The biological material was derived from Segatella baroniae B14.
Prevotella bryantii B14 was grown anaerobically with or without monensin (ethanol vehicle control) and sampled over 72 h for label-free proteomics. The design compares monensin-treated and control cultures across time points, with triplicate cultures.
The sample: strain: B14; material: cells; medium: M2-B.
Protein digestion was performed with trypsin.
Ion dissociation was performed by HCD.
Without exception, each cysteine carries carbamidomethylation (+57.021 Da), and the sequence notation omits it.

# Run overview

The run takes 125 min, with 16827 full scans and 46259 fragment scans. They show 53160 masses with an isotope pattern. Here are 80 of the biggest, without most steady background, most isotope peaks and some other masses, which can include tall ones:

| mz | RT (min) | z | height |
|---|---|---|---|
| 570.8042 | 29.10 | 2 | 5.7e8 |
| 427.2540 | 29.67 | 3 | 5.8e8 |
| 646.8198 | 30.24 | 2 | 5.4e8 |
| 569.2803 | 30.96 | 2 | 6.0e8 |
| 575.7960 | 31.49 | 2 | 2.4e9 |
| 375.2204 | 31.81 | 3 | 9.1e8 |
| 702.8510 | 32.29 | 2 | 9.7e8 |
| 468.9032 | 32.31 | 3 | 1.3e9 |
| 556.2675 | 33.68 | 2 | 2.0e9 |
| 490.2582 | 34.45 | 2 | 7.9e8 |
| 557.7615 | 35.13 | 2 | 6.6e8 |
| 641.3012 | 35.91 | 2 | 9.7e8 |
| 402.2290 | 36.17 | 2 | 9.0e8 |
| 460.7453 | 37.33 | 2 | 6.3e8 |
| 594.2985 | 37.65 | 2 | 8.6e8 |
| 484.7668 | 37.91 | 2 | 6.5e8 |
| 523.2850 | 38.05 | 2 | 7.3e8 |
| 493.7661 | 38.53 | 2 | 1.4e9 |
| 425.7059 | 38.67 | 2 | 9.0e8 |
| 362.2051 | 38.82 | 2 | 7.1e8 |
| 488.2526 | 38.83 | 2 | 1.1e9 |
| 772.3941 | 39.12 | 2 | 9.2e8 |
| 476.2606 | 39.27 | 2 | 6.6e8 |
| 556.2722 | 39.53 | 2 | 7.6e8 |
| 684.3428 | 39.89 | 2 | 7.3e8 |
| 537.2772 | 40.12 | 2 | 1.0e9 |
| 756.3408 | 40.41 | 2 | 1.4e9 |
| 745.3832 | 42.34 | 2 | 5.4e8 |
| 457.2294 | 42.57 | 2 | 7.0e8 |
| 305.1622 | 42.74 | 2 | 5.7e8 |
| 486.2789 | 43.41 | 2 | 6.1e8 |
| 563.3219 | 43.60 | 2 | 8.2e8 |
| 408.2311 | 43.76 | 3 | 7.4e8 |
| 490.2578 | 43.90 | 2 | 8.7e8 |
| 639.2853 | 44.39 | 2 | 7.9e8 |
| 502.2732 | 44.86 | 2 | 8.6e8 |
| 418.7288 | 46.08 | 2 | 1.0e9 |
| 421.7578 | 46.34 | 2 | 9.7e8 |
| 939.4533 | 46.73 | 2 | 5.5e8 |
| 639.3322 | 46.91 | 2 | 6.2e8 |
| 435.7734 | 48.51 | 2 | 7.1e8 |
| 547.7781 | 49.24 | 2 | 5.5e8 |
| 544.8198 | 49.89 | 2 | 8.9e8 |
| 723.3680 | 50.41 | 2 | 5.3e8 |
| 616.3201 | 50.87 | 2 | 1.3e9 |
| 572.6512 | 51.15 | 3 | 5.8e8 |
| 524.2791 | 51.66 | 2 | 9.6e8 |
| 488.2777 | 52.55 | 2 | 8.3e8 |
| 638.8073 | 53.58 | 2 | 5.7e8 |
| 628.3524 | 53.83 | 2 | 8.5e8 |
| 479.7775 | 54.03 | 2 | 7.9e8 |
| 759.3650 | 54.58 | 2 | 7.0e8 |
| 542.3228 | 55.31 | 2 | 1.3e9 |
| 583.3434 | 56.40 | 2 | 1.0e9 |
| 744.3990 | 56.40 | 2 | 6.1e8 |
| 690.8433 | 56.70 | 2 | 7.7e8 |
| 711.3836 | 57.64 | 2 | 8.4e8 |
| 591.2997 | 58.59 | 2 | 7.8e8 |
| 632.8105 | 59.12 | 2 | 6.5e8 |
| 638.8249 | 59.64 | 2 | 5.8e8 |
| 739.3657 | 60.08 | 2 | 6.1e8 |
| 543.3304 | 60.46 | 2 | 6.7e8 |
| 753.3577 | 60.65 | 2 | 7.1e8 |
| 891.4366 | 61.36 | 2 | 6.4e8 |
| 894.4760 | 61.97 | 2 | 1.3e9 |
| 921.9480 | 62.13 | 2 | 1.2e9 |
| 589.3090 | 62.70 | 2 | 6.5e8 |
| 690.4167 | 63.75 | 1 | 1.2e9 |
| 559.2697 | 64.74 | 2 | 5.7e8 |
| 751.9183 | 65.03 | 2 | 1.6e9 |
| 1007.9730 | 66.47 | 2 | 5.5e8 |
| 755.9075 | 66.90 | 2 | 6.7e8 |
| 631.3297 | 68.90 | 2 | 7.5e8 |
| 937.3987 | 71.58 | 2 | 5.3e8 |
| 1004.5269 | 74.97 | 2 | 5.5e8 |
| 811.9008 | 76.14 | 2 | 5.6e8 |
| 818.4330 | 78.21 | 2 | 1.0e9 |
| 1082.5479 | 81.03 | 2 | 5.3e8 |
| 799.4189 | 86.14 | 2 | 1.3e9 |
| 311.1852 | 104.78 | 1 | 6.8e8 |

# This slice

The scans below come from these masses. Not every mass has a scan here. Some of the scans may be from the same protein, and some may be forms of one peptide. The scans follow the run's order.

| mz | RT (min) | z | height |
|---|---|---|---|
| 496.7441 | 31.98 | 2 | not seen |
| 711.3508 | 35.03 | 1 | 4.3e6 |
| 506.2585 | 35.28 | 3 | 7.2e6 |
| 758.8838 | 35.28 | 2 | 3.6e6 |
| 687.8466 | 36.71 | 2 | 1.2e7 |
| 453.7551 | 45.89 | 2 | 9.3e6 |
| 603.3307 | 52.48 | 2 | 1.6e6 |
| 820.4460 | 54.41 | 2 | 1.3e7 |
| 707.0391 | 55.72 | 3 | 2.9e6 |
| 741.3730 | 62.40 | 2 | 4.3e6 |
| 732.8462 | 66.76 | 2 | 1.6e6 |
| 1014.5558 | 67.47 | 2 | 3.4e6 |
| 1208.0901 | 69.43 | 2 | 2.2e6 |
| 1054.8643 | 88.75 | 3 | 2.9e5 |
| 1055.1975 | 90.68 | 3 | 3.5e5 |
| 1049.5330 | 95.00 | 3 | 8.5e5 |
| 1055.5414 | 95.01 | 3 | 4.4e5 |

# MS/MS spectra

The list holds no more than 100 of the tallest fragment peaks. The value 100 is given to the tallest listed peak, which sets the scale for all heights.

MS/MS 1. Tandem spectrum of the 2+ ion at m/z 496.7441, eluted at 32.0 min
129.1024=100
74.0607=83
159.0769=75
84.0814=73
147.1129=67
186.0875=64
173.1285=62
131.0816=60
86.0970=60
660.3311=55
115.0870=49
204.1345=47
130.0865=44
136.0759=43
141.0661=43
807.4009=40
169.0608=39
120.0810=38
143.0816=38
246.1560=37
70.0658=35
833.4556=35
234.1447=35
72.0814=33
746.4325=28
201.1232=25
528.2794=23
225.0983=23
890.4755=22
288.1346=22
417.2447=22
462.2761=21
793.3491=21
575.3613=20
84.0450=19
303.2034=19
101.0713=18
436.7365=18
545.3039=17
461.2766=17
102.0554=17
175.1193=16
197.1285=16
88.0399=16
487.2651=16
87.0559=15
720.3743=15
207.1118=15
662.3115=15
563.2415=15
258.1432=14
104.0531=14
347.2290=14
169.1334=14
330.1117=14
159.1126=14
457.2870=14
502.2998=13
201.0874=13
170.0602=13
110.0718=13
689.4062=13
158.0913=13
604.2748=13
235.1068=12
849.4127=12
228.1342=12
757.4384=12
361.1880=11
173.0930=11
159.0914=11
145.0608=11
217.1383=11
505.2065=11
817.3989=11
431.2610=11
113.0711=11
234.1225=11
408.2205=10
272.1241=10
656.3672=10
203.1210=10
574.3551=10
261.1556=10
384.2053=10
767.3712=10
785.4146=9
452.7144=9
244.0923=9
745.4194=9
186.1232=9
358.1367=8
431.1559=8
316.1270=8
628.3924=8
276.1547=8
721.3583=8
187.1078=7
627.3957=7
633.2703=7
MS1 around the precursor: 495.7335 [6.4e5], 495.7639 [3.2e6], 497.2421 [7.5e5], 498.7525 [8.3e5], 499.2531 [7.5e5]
Peptide: ANFDQNVGK (near certain, 99%)
Source protein: TonB-dependent receptor, plug (PBR_2272, D8DYL4, Segatella baroniae)
Explained peaks: 129.10 = y1-H2O+ | 84.08 = K-NH3 immonium | 147.11 = y1+ | 186.09 = b2+ | 660.33 = y6+ | 204.13 = y2+ | 130.09 = y1-NH3+ | 807.40 = y7+ | 169.06 = b2-NH3+ | 120.08 = F immonium | 72.08 = V immonium | 528.28 = y5-NH3+ | 417.24 = y4+ | 84.05 = Q-NH3 immonium | 303.20 = y3+ | 101.07 = Q immonium | 545.30 = y5+ | 88.04 = D immonium | 87.06 = N immonium | 158.09 = a2+ | 505.21 = int NFDQ | 452.71 = y8-NH3++ | 186.12 = y2-H2O+ | 358.14 = int DQN | 431.16 = b4-NH3+ | 316.13 = b3-NH3+ | 187.11 = y2-NH3+

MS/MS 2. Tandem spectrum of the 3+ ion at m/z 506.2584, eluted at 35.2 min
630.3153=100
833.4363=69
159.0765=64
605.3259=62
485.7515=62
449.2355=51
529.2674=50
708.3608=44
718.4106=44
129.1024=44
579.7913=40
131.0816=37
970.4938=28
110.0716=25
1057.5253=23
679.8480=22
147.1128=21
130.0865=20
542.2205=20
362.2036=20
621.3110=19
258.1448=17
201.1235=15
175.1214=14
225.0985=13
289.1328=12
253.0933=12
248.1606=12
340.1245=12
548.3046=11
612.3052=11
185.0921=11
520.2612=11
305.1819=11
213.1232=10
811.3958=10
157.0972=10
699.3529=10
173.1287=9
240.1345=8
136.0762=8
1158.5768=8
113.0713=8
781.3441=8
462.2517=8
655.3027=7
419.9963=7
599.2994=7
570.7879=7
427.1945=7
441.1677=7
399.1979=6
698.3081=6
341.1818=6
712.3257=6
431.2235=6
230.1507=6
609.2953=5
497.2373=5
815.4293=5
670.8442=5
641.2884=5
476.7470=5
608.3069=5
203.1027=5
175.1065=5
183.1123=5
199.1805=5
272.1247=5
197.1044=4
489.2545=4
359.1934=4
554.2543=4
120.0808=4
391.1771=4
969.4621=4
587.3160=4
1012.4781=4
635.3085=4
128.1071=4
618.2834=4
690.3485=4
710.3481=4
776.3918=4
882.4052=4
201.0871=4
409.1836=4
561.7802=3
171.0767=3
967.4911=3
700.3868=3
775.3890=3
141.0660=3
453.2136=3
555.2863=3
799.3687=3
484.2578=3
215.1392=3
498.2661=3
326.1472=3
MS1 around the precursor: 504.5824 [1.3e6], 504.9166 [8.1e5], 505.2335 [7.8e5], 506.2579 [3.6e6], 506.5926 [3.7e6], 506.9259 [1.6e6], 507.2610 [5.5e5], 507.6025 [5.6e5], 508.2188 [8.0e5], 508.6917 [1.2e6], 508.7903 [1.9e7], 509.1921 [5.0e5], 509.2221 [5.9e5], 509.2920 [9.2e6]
Peptide: TGVTTSHDLGVSGGTK (near certain, 99%)
Source protein: TonB-dependent receptor, plug (PBR_2272, D8DYL4, Segatella baroniae)
Explained peaks: 630.32 = y13++ | 833.44 = y9+ | 159.08 = b2+ | 605.33 = y7+ | 485.75 = y10++ | 449.24 = y5+ | 529.27 = y11++ | 708.36 = y15++ | 718.41 = y8+ | 129.10 = y1-H2O+ | 579.79 = y12++ | 131.08 = a2+ | 970.49 = y10+ | 110.07 = H immonium | 1057.53 = y11+ | 679.85 = y14++ | 147.11 = y1+ | 130.09 = y1-NH3+ | 362.20 = y4+ | 621.31 = y13-H2O++ | 258.14 = b3+ | 201.12 = int VT | 225.10 = int SH | 253.09 = int HD | 248.16 = y2+ | 340.12 = int SHD | 548.30 = y6+ | 185.09 = int TT-H2O | 520.26 = y11-H2O++ | 305.18 = y3+ | 157.10 = int GV | 699.35 = y15-H2O++ | 173.13 = int VT-CO | 240.13 = b3-H2O+ | 1158.58 = y12+ | 781.34 = b8-H2O+ | 570.79 = y12-H2O++ | 427.19 = int TTSH | 341.18 = b4-H2O+ | 431.22 = y5-H2O+ | 230.15 = a3+ | 815.43 = y9-H2O+ | 670.84 = y14-H2O++ | 476.75 = y10-H2O++ | 203.10 = int TT | 175.11 = int TT-CO | 183.11 = int VT-H2O | 197.10 = int SH-CO | 359.19 = b4+ | 391.18 = b8-H2O++ | 969.46 = b10+ | 587.32 = y7-H2O+ | 635.31 = b14++ | 141.07 = b2-H2O+ | 326.15 = int TSH

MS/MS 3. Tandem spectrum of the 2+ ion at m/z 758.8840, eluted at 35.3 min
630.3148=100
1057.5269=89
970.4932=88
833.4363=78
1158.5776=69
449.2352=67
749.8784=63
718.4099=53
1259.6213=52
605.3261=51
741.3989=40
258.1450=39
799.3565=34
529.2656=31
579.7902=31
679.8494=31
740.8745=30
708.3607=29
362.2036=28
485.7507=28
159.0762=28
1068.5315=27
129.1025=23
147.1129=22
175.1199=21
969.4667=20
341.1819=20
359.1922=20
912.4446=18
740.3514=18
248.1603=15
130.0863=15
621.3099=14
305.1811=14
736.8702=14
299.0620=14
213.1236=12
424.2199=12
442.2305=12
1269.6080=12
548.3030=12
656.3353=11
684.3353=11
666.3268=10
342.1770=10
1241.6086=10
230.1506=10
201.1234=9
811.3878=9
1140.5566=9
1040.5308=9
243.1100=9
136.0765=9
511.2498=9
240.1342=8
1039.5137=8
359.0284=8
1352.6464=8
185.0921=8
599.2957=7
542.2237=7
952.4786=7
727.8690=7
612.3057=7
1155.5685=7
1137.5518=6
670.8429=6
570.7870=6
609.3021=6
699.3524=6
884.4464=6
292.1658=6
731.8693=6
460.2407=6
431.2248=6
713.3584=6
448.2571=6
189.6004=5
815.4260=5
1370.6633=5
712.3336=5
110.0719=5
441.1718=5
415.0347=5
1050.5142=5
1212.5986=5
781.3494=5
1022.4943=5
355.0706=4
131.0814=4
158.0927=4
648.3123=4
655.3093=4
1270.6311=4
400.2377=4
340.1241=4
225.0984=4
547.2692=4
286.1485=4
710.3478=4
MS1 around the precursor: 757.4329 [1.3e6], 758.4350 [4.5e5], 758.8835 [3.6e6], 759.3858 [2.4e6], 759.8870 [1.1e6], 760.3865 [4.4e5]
Same neutral mass as scan 2, at another charge and at about the same time. Shared peaks include scan 2's y10++, y11+, y11++, y12+, y12++, y13++, y14++ and y15++.
Peptide: TGVTTSHDLGVSGGTK (near certain, 99%)
Source protein: TonB-dependent receptor, plug (PBR_2272, D8DYL4, Segatella baroniae)
Explained peaks: 630.31 = y13++ | 1057.53 = y11+ | 970.49 = y10+ | 833.44 = y9+ | 1158.58 = y12+ | 449.24 = y5+ | 749.88 = precursor-H2O++ | 718.41 = y8+ | 1259.62 = y13+ | 605.33 = y7+ | 258.15 = b3+ | 799.36 = b8+ | 529.27 = y11++ | 579.79 = y12++ | 679.85 = y14++ | 708.36 = y15++ | 362.20 = y4+ | 485.75 = y10++ | 159.08 = b2+ | 1068.53 = b11+ | 129.10 = y1-H2O+ | 147.11 = y1+ | 969.47 = b10+ | 341.18 = b4-H2O+ | 359.19 = b4+ | 912.44 = b9+ | 248.16 = y2+ | 130.09 = y1-NH3+ | 621.31 = y13-H2O++ | 305.18 = y3+ | 442.23 = b5-H2O+ | 1269.61 = b14+ | 548.30 = y6+ | 656.34 = a7+ | 684.34 = b7+ | 666.33 = b7-H2O+ | 1241.61 = y13-H2O+ | 230.15 = a3+ | 201.12 = int VT | 1140.56 = y12-H2O+ | 1040.53 = a11+ | 240.13 = b3-H2O+ | 1039.51 = y11-H2O+ | 1352.65 = b15-H2O+ | 952.48 = y10-H2O+ | 1155.57 = b12+ | 1137.55 = b12-H2O+ | 670.84 = y14-H2O++ | 570.79 = y12-H2O++ | 699.35 = y15-H2O++ | 884.45 = a9+ | 460.24 = b5+ | 431.22 = y5-H2O+ | 815.43 = y9-H2O+ | 1370.66 = b15+ | 110.07 = H immonium | 441.17 = int TSHD | 1050.51 = b11-H2O+ | 781.35 = b8-H2O+ | 131.08 = a2+ | 340.12 = int SHD | 225.10 = int SH | 547.27 = b6+

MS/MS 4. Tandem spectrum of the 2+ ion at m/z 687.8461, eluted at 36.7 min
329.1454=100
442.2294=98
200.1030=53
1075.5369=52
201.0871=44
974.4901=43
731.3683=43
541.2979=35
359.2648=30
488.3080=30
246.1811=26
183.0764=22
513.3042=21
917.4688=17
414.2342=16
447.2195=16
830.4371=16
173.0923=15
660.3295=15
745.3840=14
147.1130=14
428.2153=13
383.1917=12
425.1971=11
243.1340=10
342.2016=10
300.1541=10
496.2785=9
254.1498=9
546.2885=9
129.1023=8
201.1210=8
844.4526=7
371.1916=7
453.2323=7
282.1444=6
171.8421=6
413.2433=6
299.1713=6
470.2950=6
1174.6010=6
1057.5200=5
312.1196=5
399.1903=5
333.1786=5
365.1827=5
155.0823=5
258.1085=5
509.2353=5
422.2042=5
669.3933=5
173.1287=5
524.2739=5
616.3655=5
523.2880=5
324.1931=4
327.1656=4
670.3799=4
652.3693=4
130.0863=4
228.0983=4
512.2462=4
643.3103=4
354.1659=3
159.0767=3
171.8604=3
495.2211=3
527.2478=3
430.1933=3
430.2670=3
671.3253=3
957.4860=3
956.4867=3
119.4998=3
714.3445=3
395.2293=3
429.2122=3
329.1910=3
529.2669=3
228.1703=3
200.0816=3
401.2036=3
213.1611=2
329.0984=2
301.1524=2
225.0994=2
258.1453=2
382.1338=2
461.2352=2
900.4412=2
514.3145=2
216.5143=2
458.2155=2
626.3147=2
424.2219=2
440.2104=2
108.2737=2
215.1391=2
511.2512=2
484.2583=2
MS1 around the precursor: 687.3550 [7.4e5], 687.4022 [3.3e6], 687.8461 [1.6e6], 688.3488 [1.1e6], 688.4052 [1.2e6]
Peptide: EAVTGSVANVNGEK (near certain, 99%)
Source protein: TonB-dependent receptor, plug (PBR_2272, D8DYL4, Segatella baroniae)
Explained peaks: 1075.54 = y11+ | 201.09 = b2+ | 974.49 = y10+ | 731.37 = y7+ | 183.08 = b2-H2O+ | 917.47 = y9+ | 447.22 = y4+ | 830.44 = y8+ | 173.09 = a2+ | 660.33 = y6+ | 147.11 = y1+ | 383.19 = b4-H2O+ | 300.15 = b3+ | 546.29 = y5+ | 129.10 = y1-H2O+ | 282.14 = b3-H2O+ | 1174.60 = y12+ | 1057.52 = y11-H2O+ | 333.18 = y3+ | 130.09 = y1-NH3+ | 643.31 = y6-NH3+ | 527.25 = b6-H2O+ | 430.19 = y4-NH3+ | 957.49 = y10-H2O+ isotope | 956.49 = y10-H2O+ | 714.34 = y7-NH3+ | 429.21 = y4-H2O+ | 529.27 = y5-NH3+ | 401.20 = b4+ | 258.15 = y2-H2O+ | 900.44 = y9-NH3+ | 626.31 = b7-H2O+ | 440.21 = b5-H2O+

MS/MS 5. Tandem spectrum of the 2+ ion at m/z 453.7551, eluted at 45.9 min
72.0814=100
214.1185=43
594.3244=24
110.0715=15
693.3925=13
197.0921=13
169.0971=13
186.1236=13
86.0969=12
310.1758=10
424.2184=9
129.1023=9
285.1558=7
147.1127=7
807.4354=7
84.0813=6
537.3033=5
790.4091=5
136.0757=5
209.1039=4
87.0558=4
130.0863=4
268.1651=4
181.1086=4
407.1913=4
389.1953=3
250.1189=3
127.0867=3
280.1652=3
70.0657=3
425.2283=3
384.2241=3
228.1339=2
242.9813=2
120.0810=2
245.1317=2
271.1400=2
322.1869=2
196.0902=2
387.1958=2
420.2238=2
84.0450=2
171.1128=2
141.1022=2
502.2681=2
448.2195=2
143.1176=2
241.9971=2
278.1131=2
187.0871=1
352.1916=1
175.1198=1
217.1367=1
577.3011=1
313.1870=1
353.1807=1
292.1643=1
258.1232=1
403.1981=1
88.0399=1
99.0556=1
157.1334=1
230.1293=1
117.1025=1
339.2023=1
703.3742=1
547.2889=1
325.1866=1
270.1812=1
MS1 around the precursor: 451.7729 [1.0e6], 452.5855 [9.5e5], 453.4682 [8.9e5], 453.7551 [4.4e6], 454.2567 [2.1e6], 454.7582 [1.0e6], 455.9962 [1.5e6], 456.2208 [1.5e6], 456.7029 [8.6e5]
Peptide: VNVGLNYK (near certain, 99%)
Source protein: TonB-dependent receptor, plug (PBR_2272, D8DYL4, Segatella baroniae)
Explained peaks: 72.08 = V immonium | 214.12 = b2+ | 594.32 = y5+ | 693.39 = y6+ | 197.09 = b2-NH3+ | 186.12 = a2+ | 86.10 = L/I immonium | 310.18 = y2+ | 424.22 = y3+ | 129.10 = y1-H2O+ | 285.16 = int GLN | 147.11 = y1+ | 807.44 = y7+ | 84.08 = K-NH3 immonium | 537.30 = y4+ | 790.41 = y7-NH3+ | 136.08 = Y immonium | 87.06 = N immonium | 130.09 = y1-NH3+ | 407.19 = y3-NH3+ | 250.12 = int NY-CO | 384.22 = int NVGL | 228.13 = int LN | 271.14 = int NVG | 171.11 = int GL | 448.22 = int GLNY | 143.12 = int GL-CO | 278.11 = int NY | 577.30 = y5-NH3+ | 313.19 = b3+ | 353.18 = b4-NH3+ | 292.16 = y2-H2O+ | 270.18 = int VGL

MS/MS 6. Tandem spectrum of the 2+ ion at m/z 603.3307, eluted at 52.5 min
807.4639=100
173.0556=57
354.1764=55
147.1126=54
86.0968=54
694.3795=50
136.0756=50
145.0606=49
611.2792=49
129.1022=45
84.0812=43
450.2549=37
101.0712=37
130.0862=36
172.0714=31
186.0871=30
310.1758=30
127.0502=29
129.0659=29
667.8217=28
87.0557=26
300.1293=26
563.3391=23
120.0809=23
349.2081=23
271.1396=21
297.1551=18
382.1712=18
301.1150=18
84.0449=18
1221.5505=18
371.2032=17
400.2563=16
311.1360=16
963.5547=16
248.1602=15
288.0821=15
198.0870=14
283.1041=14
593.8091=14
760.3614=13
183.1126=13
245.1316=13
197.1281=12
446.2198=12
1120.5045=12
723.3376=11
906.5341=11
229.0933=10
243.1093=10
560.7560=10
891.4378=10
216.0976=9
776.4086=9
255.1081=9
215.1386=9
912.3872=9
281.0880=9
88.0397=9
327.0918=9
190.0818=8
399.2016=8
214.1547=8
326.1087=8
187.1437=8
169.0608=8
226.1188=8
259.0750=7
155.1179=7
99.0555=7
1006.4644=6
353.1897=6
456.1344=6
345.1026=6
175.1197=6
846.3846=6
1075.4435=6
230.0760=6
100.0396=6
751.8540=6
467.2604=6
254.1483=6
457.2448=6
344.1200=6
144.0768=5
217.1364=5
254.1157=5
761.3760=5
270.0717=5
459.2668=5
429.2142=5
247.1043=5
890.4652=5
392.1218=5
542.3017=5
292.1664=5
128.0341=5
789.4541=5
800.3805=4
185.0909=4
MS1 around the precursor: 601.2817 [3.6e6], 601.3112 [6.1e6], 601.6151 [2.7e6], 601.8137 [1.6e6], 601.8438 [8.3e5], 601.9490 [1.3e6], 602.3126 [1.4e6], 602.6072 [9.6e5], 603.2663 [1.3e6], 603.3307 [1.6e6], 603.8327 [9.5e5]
Peptide: GANGVIMITTTK (near certain, 99%)
Source protein: TonB-dependent receptor, plug (PBR_2272, D8DYL4, Segatella baroniae)
Explained peaks: 807.46 = y7+ | 147.11 = y1+ | 86.10 = L/I immonium | 694.38 = y6+ | 129.10 = y1-H2O+ | 84.08 = K-NH3 immonium | 450.25 = y4+ | 101.07 = a2+ | 130.09 = y1-NH3+ | 129.07 = b2+ | 87.06 = N immonium | 300.13 = b4+ | 563.34 = y5+ | 349.21 = y3+ | 271.14 = int NGV | 382.17 = b5-NH3+ | 371.20 = a5+ | 963.55 = y9+ | 248.16 = y2+ | 283.10 = b4-NH3+ | 906.53 = y8+ | 243.11 = b3+ | 399.20 = b5+ | 459.27 = int IMIT | 789.45 = y7-H2O+

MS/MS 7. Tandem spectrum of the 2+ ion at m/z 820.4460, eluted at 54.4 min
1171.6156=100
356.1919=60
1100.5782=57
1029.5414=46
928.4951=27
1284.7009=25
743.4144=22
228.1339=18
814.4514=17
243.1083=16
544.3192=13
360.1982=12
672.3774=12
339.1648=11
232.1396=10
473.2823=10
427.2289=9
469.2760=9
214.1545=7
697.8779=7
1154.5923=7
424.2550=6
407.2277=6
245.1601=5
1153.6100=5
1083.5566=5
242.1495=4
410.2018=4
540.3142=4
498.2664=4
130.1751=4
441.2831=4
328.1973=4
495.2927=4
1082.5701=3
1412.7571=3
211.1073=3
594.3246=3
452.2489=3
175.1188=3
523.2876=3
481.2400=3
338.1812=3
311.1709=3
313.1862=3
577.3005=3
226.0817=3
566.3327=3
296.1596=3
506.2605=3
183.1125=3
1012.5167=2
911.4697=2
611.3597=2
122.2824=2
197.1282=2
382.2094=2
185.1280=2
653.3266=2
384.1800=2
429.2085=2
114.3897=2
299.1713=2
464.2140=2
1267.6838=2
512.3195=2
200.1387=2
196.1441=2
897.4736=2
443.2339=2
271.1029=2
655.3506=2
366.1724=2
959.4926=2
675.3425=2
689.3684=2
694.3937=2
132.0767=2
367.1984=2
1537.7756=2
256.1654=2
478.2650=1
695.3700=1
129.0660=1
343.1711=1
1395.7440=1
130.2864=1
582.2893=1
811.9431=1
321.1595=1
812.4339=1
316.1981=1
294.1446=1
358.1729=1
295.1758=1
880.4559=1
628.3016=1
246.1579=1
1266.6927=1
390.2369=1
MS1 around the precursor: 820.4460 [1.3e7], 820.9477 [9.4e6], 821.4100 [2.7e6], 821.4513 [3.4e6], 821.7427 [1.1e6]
Peptide: LNQIAATNAAQALQGR (near certain, 99%)
Source protein: TonB-dependent receptor, plug (PBR_2272, D8DYL4, Segatella baroniae)
Explained peaks: 1171.62 = y12+ | 356.19 = b3+ | 1100.58 = y11+ | 1029.54 = y10+ | 928.50 = y9+ | 1284.70 = y13+ | 743.41 = y7+ | 228.13 = b2+ | 814.45 = y8+ | 243.11 = int NQ | 544.32 = y5+ | 360.20 = y3+ | 672.38 = y6+ | 339.16 = b3-NH3+ | 232.14 = y2+ | 473.28 = y4+ | 427.23 = int NQIA | 469.28 = b4+ | 214.15 = int QI-CO | 697.88 = y14-H2O++ | 1154.59 = y12-NH3+ | 1153.61 = y12-H2O+ | 1083.56 = y11-NH3+ | 242.15 = int QI | 540.31 = b5+ | 441.28 = a4+ | 328.20 = a3+ | 1082.57 = y11-H2O+ | 1412.76 = y14+ | 211.11 = b2-NH3+ | 594.32 = b6-NH3+ | 452.25 = b4-NH3+ | 175.12 = y1+ | 523.29 = b5-NH3+ | 338.18 = b3-H2O+ | 313.19 = int QIA | 577.30 = y12-H2O++ | 1012.52 = y10-NH3+ | 911.47 = y9-NH3+ | 185.13 = int IA | 299.17 = int LQG | 1267.68 = y13-NH3+ | 512.32 = a5+ | 200.14 = a2+ | 897.47 = b9+ | 655.35 = y6-NH3+ | 694.39 = b7-H2O+ | 256.17 = int IAA | 695.37 = b7-NH3+ | 343.17 = y3-NH3+ | 358.17 = int AATN | 880.46 = b9-NH3+ | 1266.69 = y13-H2O+

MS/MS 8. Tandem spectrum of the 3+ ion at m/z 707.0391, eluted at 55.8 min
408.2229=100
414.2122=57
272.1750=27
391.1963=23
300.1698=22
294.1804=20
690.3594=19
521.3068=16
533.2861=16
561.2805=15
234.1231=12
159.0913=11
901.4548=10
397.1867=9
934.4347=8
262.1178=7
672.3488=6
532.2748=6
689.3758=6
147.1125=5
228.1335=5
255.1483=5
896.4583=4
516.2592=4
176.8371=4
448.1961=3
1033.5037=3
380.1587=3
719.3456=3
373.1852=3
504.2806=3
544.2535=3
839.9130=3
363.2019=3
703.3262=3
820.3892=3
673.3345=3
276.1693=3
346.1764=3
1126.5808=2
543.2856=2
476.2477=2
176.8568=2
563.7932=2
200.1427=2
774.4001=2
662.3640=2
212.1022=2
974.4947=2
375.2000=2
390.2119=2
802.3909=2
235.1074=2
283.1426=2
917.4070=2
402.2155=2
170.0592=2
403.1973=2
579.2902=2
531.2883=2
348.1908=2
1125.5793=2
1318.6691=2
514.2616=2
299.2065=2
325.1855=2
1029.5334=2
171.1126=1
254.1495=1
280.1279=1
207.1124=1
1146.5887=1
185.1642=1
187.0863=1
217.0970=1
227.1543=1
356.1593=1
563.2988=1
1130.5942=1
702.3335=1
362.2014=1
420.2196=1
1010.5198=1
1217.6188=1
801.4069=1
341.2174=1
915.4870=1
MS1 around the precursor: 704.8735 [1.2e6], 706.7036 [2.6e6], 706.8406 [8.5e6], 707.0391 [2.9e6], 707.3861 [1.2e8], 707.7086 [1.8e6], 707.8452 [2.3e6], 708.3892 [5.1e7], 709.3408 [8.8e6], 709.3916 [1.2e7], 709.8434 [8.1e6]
Peptide: VAGVLMTQTSTKPGAEMQIR as its M+1 isotope (very likely, 90%)
Source protein: TonB-dependent receptor, plug (PBR_2272, D8DYL4, Segatella baroniae)
Explained peaks: 901.45 = y8+ | 228.13 = b3+ | 896.46 = y16++ | 839.91 = y15++ | 200.14 = a3+ | 774.40 = y14++ | 974.49 = y18++ | 1318.67 = y12+ | 1029.53 = y9+ | 171.11 = b2+ | 1130.59 = y10+ | 1217.62 = y11+

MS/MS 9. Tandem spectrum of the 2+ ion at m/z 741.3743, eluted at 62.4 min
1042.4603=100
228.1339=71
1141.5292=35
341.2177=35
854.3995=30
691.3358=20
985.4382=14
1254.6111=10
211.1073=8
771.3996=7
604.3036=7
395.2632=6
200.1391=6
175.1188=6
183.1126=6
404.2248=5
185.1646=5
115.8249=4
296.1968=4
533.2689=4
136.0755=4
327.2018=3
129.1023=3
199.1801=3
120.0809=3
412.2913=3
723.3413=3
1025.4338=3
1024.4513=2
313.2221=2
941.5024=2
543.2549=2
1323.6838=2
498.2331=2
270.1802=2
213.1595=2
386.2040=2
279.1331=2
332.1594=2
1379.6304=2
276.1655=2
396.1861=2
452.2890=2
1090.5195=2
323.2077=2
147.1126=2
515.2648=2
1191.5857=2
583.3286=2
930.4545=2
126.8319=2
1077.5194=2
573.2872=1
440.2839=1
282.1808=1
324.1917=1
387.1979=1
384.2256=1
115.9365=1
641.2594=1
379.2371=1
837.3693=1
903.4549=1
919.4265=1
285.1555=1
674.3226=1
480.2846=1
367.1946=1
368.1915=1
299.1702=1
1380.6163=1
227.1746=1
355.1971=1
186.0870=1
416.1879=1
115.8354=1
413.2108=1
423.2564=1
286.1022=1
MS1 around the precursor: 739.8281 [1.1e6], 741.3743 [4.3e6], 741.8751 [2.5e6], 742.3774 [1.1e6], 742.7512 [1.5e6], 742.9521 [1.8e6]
Peptide: LNLVGMYSAEQTR (near certain, 99%)
Source protein: TonB-dependent receptor, plug (PBR_2272, D8DYL4, Segatella baroniae)
Explained peaks: 1042.46 = y9+ | 228.13 = b2+ | 1141.53 = y10+ | 341.22 = b3+ | 854.40 = y7+ | 691.34 = y6+ | 985.44 = y8+ | 1254.61 = y11+ | 211.11 = b2-NH3+ | 604.30 = y5+ | 200.14 = a2+ | 175.12 = y1+ | 404.22 = y3+ | 185.16 = int LV-CO | 533.27 = y4+ | 136.08 = Y immonium | 327.20 = int NLV | 412.29 = a4+ | 1025.43 = y9-NH3+ | 1024.45 = y9-H2O+ | 313.22 = a3+ | 270.18 = int LVG | 213.16 = int LV | 276.17 = y2+ | 323.21 = b3-H2O+ | 440.28 = b4+ | 324.19 = b3-NH3+ | 387.20 = y3-NH3+ | 384.23 = int NLVG | 837.37 = y7-NH3+ | 480.28 = b5-NH3+ | 423.26 = b4-NH3+

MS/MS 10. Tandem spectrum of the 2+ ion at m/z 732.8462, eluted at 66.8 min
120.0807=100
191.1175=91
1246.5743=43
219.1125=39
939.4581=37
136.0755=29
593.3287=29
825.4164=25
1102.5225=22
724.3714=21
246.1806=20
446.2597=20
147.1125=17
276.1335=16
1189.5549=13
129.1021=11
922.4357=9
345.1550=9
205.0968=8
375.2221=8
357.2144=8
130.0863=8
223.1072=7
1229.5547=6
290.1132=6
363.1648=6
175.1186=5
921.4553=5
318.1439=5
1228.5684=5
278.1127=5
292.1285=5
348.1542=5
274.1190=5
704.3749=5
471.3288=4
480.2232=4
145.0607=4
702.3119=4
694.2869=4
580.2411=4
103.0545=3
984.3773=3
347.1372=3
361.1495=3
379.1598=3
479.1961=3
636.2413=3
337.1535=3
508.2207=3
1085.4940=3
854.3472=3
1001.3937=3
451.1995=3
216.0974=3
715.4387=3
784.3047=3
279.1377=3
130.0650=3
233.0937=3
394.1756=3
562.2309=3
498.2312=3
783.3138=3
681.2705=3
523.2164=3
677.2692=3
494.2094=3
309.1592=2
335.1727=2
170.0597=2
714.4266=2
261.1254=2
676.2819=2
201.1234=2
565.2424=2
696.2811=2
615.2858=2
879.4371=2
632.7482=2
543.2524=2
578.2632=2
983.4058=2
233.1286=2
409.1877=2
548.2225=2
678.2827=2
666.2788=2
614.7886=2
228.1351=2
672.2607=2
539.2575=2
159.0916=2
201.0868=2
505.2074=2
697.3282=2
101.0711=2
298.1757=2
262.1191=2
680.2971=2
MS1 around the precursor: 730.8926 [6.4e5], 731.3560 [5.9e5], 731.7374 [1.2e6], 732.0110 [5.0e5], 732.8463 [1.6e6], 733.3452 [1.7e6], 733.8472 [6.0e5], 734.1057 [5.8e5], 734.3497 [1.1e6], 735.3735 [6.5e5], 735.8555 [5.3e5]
Peptide: AFGSYNTMFAEVK (near certain, 99%)
Source protein: TonB-dependent receptor, plug (PBR_2272, D8DYL4, Segatella baroniae)
Explained peaks: 120.08 = F immonium | 191.12 = a2+ | 1246.57 = y11+ | 219.11 = b2+ | 939.46 = y8+ | 136.08 = Y immonium | 593.33 = y5+ | 825.42 = y7+ | 1102.52 = y9+ | 724.37 = y6+ | 246.18 = y2+ | 446.26 = y4+ | 147.11 = y1+ | 276.13 = b3+ | 1189.55 = y10+ | 129.10 = y1-H2O+ | 922.44 = y8-NH3+ | 345.16 = b4-H2O+ | 205.10 = int FG | 375.22 = y3+ | 357.21 = y3-H2O+ | 130.09 = y1-NH3+ | 1229.55 = y11-NH3+ | 363.16 = b4+ | 921.46 = y8-H2O+ | 1228.57 = y11-H2O+ | 278.11 = int YN | 292.13 = int FGS | 348.15 = int FAE | 274.12 = int FGS-H2O | 145.06 = int GS | 347.14 = int NTM | 361.15 = int YNT-H2O | 379.16 = int YNT | 479.20 = int MFAE | 508.22 = b5-H2O+ | 1085.49 = y9-NH3+ | 854.35 = b8-H2O+ | 451.20 = int TMFA | 216.10 = int NT | 233.09 = int TM | 494.21 = int NTMF | 335.17 = a4+ | 615.29 = y11-H2O++ isotope | 543.25 = y9-NH3++ | 614.79 = y11-H2O++ | 201.09 = int AE | 697.33 = y12++

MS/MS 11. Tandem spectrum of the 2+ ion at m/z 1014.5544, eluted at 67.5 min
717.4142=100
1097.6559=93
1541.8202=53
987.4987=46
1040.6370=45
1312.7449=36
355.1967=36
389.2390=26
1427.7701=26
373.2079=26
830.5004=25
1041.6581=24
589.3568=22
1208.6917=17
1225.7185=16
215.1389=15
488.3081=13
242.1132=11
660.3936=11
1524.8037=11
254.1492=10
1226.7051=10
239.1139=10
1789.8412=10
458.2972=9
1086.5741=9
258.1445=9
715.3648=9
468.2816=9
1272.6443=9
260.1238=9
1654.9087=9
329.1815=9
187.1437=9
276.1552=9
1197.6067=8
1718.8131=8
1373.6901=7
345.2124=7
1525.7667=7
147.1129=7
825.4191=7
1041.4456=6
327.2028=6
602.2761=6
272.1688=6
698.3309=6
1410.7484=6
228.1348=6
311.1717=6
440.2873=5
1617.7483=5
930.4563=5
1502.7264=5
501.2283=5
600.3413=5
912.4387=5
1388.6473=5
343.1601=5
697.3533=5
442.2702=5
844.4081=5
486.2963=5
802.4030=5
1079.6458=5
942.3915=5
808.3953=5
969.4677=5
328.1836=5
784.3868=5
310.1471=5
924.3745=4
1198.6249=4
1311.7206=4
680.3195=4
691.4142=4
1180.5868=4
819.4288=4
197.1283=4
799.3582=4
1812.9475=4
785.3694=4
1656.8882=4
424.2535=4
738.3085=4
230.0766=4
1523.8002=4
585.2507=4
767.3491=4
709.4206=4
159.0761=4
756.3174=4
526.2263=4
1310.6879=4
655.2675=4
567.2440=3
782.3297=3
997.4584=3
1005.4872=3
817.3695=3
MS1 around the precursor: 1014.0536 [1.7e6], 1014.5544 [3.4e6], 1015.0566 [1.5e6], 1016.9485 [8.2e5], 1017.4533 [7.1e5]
Peptide: ITGTINDSQGPLIGATVLEK as its M+1 isotope (near certain, 99%)
Source protein: TonB-dependent receptor, plug (PBR_2272, D8DYL4, Segatella baroniae)
Explained peaks: 717.41 = y7+ | 1097.66 = y11+ | 1541.82 = y15+ | 1040.64 = y10+ | 1312.74 = y13+ | 355.20 = b4-H2O+ | 389.24 = y3+ | 1427.77 = y14+ | 373.21 = b4+ | 830.50 = y8+ | 589.36 = y5+ | 1208.69 = y12-NH3+ | 1225.72 = y12+ | 215.14 = b2+ | 488.31 = y4+ | 242.11 = int TGT-H2O | 660.39 = y6+ | 1524.80 = y15-NH3+ | 254.15 = b3-H2O+ | 458.30 = a5+ | 258.14 = y2-H2O+ | 715.36 = b7+ | 468.28 = b5-H2O+ | 260.12 = int TGT | 1654.91 = y16+ | 329.18 = int TIN | 187.14 = a2+ | 276.16 = y2+ | 1197.61 = b12+ | 345.21 = a4+ | 147.11 = y1+ | 698.33 = b7-NH3+ | 1410.75 = y14-NH3+ | 228.13 = int IN | 311.17 = int TIN-H2O | 930.46 = b9+ | 600.34 = b6+ | 912.44 = b9-H2O+ | 343.16 = int IND | 697.35 = b7-H2O+ | 486.30 = b5+ | 802.40 = b8+ | 1079.65 = y11-H2O+ | 969.47 = b10-H2O+ | 784.39 = b8-H2O+ | 1180.59 = b12-NH3+ | 197.13 = b2-H2O+ | 1812.95 = y18+ | 785.37 = b8-NH3+ | 230.08 = int ND | 1523.80 = y15-H2O+ | 159.08 = int TG | 1310.69 = b13+

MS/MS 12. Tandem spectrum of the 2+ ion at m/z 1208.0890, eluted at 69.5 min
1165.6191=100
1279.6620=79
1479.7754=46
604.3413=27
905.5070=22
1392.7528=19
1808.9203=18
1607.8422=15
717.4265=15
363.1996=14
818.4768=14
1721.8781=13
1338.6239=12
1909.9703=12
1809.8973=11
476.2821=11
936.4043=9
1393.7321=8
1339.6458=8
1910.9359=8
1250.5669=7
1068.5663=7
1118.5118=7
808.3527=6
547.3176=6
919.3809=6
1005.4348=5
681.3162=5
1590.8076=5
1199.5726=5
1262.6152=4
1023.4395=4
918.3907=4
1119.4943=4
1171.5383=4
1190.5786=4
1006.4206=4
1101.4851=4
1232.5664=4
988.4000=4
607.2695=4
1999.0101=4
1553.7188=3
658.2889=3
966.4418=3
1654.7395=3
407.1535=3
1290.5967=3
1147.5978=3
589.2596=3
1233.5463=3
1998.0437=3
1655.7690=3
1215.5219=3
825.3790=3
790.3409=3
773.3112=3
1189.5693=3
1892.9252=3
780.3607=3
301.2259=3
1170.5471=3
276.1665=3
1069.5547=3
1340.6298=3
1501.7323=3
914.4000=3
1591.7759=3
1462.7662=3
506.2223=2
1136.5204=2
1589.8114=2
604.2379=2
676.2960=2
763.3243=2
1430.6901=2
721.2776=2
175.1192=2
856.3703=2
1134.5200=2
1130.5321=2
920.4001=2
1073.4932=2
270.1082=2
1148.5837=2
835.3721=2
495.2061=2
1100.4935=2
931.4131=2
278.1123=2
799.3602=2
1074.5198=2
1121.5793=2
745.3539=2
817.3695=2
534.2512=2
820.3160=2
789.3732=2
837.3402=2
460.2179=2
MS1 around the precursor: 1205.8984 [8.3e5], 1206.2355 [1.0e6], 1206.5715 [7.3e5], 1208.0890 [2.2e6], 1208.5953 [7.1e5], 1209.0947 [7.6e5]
Peptide: VGYGETSNQSINPYSTLGALSTR (near certain, 99%)
Source protein: TonB-dependent receptor, plug (PBR_2272, D8DYL4, Segatella baroniae)
Explained peaks: 1165.62 = y11+ | 1279.66 = y12+ | 1479.78 = y14+ | 604.34 = y6+ | 905.51 = y9+ | 1392.75 = y13+ | 1808.92 = y17+ | 1607.84 = y15+ | 717.43 = y7+ | 363.20 = y3+ | 818.48 = y8+ | 1721.88 = y16+ | 1909.97 = y18+ | 476.28 = y4+ | 936.40 = b9+ | 1250.57 = b12+ | 1068.57 = y10+ | 1118.51 = b11-H2O+ | 808.35 = b8+ | 547.32 = y5+ | 919.38 = b9-NH3+ | 1005.43 = b10-H2O+ | 1590.81 = y15-NH3+ | 1199.57 = precursor-NH3++ | 1023.44 = b10+ | 918.39 = b9-H2O+ | 1119.49 = b11-NH3+ | 1006.42 = b10-NH3+ | 1232.57 = b12-H2O+ | 607.27 = b6+ | 407.15 = int GYGE | 1147.60 = y11-H2O+ | 589.26 = b6-H2O+ | 1233.55 = b12-NH3+ | 790.34 = b8-H2O+ | 1892.93 = y18-NH3+ | 276.17 = y2+ | 1462.77 = y14-NH3+ | 506.22 = b5+ | 1136.52 = b11+ | 1589.81 = y15-H2O+ | 676.30 = b7-H2O+ | 175.12 = y1+ | 1148.58 = y11-NH3+ | 278.11 = int GYG

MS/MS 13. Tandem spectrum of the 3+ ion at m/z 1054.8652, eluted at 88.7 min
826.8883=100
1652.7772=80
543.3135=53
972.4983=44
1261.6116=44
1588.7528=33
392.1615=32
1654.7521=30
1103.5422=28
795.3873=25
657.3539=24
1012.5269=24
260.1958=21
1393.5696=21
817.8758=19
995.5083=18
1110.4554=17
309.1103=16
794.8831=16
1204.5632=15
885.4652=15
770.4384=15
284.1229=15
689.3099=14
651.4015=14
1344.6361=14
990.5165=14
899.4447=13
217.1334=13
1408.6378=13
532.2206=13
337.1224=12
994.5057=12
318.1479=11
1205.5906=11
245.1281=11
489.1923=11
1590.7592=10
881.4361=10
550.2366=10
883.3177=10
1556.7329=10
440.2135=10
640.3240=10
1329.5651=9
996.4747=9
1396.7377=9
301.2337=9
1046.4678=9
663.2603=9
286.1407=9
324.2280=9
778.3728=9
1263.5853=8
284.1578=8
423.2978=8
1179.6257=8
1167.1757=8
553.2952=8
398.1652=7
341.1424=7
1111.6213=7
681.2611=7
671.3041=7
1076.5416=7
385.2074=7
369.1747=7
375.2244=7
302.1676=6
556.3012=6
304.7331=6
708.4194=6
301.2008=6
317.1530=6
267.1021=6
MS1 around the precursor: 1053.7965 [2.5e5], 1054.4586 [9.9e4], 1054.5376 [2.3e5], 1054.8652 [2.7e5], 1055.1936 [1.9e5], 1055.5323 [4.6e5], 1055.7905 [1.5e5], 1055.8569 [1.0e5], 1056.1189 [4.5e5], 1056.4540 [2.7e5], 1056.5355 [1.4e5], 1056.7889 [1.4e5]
Peptide: SLTASNDPLIVLDGIPFM(+15.99)GTMSDINPADIK as its M+1 isotope (near certain, 99%)
Source protein: TonB-dependent receptor, plug (PBR_2272, D8DYL4, Segatella baroniae)
Explained peaks: 826.89 = y15++ | 1652.78 = y15+ | 543.31 = y5+ | 972.50 = y9+ | 1261.61 = y12+ | 392.16 = int PFM(+15.99) | 1103.54 = y10+ | 795.39 = y15-CH4SO++ isotope | 657.35 = y6+ | 1012.53 = b10+ | 260.20 = y2+ | 817.88 = y15-H2O++ | 995.51 = b10-NH3+ | 794.88 = y15-CH4SO++ | 885.47 = y8+ | 770.44 = y7+ | 284.12 = int PAD | 689.31 = b7+ | 899.44 = b9+ | 217.13 = int PF-CO | 1408.64 = y13+ | 994.51 = b10-H2O+ | 245.13 = int PF | 881.44 = b9-H2O+ | 550.24 = int PFM(+15.99)GT | 440.21 = int NDPL | 640.32 = y6-NH3+ | 1396.74 = b14+ | 286.14 = int LDG | 324.23 = int PLI | 778.37 = y14++ | 284.16 = b3-H2O+ | 423.30 = int PLIV | 1179.63 = y22-H2O++ | 398.17 = int NPAD | 671.30 = b7-H2O+ | 385.21 = int VLDG | 375.22 = y3+ | 302.17 = b3+

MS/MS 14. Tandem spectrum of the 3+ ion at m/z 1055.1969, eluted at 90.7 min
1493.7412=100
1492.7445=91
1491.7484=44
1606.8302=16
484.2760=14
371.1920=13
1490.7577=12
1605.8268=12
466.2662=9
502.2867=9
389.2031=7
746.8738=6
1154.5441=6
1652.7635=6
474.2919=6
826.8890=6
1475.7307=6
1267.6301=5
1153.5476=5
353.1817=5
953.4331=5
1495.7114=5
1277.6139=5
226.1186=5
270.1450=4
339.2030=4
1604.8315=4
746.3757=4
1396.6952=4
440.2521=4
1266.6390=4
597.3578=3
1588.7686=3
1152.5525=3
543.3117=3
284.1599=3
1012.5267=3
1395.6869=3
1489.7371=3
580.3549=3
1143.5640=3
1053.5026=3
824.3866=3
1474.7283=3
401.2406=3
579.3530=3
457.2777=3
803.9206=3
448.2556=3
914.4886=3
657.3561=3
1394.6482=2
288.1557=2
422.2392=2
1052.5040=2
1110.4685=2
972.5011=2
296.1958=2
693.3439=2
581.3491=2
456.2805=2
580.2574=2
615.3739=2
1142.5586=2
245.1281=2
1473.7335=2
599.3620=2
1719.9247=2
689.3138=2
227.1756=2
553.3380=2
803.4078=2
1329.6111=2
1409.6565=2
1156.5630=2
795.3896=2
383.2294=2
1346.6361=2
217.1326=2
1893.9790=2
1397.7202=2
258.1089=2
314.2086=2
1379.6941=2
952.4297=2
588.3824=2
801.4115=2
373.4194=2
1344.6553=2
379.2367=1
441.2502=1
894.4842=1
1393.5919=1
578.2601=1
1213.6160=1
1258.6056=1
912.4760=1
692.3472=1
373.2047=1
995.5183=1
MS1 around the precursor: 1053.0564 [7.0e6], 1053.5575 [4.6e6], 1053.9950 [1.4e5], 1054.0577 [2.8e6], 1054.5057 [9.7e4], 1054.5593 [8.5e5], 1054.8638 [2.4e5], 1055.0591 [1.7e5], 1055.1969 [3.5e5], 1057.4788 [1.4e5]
Peptide: SLTASNDPLIVLDGIPFMGTM(+15.99)SDINPADIK as its M+2 isotope (toss-up, 60%)
Source protein: TonB-dependent receptor, plug (PBR_2272, D8DYL4, Segatella baroniae), if the peptide is right
Explained peaks: 1652.76 = y15+ | 826.89 = y15++ | 1277.61 = y12+ | 1588.77 = y15-CH4SO+ | 543.31 = y5+ | 284.16 = b3-H2O+ | 1012.53 = b10+ | 657.36 = y6+ | 972.50 = y9+ | 689.31 = b7+ | 1379.69 = b14-NH3+ | 373.20 = b4+ | 995.52 = b10-NH3+

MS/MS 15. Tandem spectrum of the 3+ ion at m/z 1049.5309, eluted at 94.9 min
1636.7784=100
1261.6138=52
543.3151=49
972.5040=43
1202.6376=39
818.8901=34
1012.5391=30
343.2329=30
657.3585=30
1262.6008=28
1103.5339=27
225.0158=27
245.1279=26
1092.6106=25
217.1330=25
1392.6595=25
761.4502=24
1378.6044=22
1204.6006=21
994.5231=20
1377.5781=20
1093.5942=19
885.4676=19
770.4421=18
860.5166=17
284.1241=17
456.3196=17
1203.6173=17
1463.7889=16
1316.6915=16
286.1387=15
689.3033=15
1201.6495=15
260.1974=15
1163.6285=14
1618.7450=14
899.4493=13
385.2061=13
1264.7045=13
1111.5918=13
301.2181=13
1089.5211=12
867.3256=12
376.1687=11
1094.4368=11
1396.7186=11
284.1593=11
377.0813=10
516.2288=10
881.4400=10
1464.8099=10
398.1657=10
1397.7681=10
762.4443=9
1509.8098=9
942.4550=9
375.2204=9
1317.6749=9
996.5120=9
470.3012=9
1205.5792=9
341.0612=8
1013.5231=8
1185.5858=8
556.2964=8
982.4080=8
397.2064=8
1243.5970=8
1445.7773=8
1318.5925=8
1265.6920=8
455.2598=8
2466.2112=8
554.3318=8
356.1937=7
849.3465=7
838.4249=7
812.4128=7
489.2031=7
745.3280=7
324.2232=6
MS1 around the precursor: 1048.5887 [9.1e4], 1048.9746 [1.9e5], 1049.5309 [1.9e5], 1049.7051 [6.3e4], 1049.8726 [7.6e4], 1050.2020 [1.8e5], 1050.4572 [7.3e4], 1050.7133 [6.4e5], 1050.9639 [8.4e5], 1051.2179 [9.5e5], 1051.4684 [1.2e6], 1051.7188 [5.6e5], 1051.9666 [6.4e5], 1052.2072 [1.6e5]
Peptide: SLTASNDPLIVLDGIPFMGTMSDINPADIK as its M+1 isotope (near certain, 99%)
Source protein: TonB-dependent receptor, plug (PBR_2272, D8DYL4, Segatella baroniae)
Explained peaks: 1636.78 = y15+ | 1261.61 = y12+ | 543.32 = y5+ | 972.50 = y9+ | 818.89 = y15++ | 1012.54 = b10+ | 657.36 = y6+ | 1103.53 = y10+ | 245.13 = int PF | 217.13 = int PF-CO | 1392.66 = y13+ | 1204.60 = y11+ | 994.52 = b10-H2O+ | 1093.59 = b11-H2O+ | 885.47 = y8+ | 770.44 = y7+ | 284.12 = int PAD | 286.14 = int LDG | 689.30 = b7+ | 260.20 = y2+ | 1618.75 = y15-H2O+ | 899.45 = b9+ | 385.21 = int VLDG | 1111.59 = b11+ | 376.17 = int PFM | 1396.72 = b14+ | 284.16 = b3-H2O+ | 881.44 = b9-H2O+ | 398.17 = int NPAD | 1509.81 = b15+ | 375.22 = y3+ | 397.21 = int PADI | 1243.60 = y12-H2O+

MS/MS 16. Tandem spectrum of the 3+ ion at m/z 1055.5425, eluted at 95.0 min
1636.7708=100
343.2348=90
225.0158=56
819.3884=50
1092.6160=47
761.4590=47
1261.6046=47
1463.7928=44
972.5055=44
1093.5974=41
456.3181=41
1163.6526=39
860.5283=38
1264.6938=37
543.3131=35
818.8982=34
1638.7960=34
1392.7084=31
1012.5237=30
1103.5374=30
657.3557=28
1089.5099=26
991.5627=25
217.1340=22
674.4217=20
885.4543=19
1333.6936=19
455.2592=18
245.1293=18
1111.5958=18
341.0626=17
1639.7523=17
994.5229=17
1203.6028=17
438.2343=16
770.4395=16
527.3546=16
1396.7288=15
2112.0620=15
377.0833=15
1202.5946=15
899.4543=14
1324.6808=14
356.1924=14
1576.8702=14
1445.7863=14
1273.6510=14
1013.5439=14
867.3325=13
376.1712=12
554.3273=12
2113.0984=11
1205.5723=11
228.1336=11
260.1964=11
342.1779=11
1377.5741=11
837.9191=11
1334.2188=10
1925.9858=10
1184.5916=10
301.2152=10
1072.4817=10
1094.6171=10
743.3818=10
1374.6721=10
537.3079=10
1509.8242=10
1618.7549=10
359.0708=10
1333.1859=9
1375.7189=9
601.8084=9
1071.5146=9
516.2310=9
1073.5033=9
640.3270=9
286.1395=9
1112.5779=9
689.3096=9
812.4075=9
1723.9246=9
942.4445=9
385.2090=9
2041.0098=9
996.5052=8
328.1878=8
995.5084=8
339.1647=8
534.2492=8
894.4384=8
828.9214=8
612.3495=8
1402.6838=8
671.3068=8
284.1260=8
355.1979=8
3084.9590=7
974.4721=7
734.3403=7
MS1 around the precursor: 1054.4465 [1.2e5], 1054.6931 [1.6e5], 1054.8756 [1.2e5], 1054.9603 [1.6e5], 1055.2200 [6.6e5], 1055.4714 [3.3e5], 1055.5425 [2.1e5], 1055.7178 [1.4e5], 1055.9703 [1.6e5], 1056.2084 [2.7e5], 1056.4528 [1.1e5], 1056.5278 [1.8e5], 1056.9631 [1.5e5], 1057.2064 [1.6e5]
Peptide: SLTASNDPLIVLDGIPFM(+15.99)GTMSDINPADIK as its M+3 isotope (very likely, 90%)
Source protein: TonB-dependent receptor, plug (PBR_2272, D8DYL4, Segatella baroniae)
Explained peaks: 1261.60 = y12+ | 972.51 = y9+ | 543.31 = y5+ | 1012.52 = b10+ | 1103.54 = y10+ | 657.36 = y6+ | 1111.60 = b11+ | 994.52 = b10-H2O+ | 770.44 = y7+ | 1396.73 = b14+ | 260.20 = y2+ | 1509.82 = b15+ | 640.33 = y6-NH3+ | 286.14 = int LDG | 689.31 = b7+ | 385.21 = int VLDG | 2041.01 = b20-H2O+ | 996.51 = b10-NH3+ isotope | 328.19 = int VLD | 995.51 = b10-NH3+ | 284.13 = int PAD | 355.20 = b4-H2O+

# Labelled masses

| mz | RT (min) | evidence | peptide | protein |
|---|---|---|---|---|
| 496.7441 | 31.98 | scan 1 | ANFDQNVGK | TonB-dependent receptor, plug (D8DYL4) |
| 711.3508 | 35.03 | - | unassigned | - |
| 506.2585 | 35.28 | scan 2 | TGVTTSHDLGVSGGTK | TonB-dependent receptor, plug (D8DYL4) |
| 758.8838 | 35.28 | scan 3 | TGVTTSHDLGVSGGTK | TonB-dependent receptor, plug (D8DYL4) |
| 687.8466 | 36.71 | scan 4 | EAVTGSVANVNGEK | TonB-dependent receptor, plug (D8DYL4) |
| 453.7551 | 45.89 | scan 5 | VNVGLNYK | TonB-dependent receptor, plug (D8DYL4) |
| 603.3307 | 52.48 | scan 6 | GANGVIMITTTK | TonB-dependent receptor, plug (D8DYL4) |
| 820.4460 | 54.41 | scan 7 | LNQIAATNAAQALQGR | TonB-dependent receptor, plug (D8DYL4) |
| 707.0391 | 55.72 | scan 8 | VAGVLMTQTSTKPGAEMQIR as its M+1 isotope | TonB-dependent receptor, plug (D8DYL4) |
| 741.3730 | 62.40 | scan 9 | LNLVGMYSAEQTR | TonB-dependent receptor, plug (D8DYL4) |
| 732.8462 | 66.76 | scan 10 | AFGSYNTMFAEVK | TonB-dependent receptor, plug (D8DYL4) |
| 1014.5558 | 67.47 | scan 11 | ITGTINDSQGPLIGATVLEK as its M+1 isotope | TonB-dependent receptor, plug (D8DYL4) |
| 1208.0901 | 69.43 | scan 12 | VGYGETSNQSINPYSTLGALSTR | TonB-dependent receptor, plug (D8DYL4) |
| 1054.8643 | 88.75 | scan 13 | SLTASNDPLIVLDGIPFM(+15.99)GTMSDINPADIK as its M+1 isotope | TonB-dependent receptor, plug (D8DYL4) |
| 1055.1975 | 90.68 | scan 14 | SLTASNDPLIVLDGIPFMGTM(+15.99)SDINPADIK as its M+2 isotope (uncertain) | TonB-dependent receptor, plug (D8DYL4), if the peptide is right |
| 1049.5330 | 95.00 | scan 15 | SLTASNDPLIVLDGIPFMGTMSDINPADIK as its M+1 isotope | TonB-dependent receptor, plug (D8DYL4) |
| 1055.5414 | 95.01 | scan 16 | SLTASNDPLIVLDGIPFM(+15.99)GTMSDINPADIK as its M+3 isotope | TonB-dependent receptor, plug (D8DYL4) |

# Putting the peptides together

- Scans 1, 2, 3, 4, 5, 6, 7, 8, 9, 10, 11, 12, 13, 15 and 16: 12 peptides of TonB-dependent receptor, plug (PBR_2272, D8DYL4, Segatella baroniae). These scans cover residues 44-63, 132-181, 187-216, 234-245, 308-323, 352-360, 433-445, 456-463, 514-526 and 634-656 of its 1036 residues. Scan 14 may belong here too.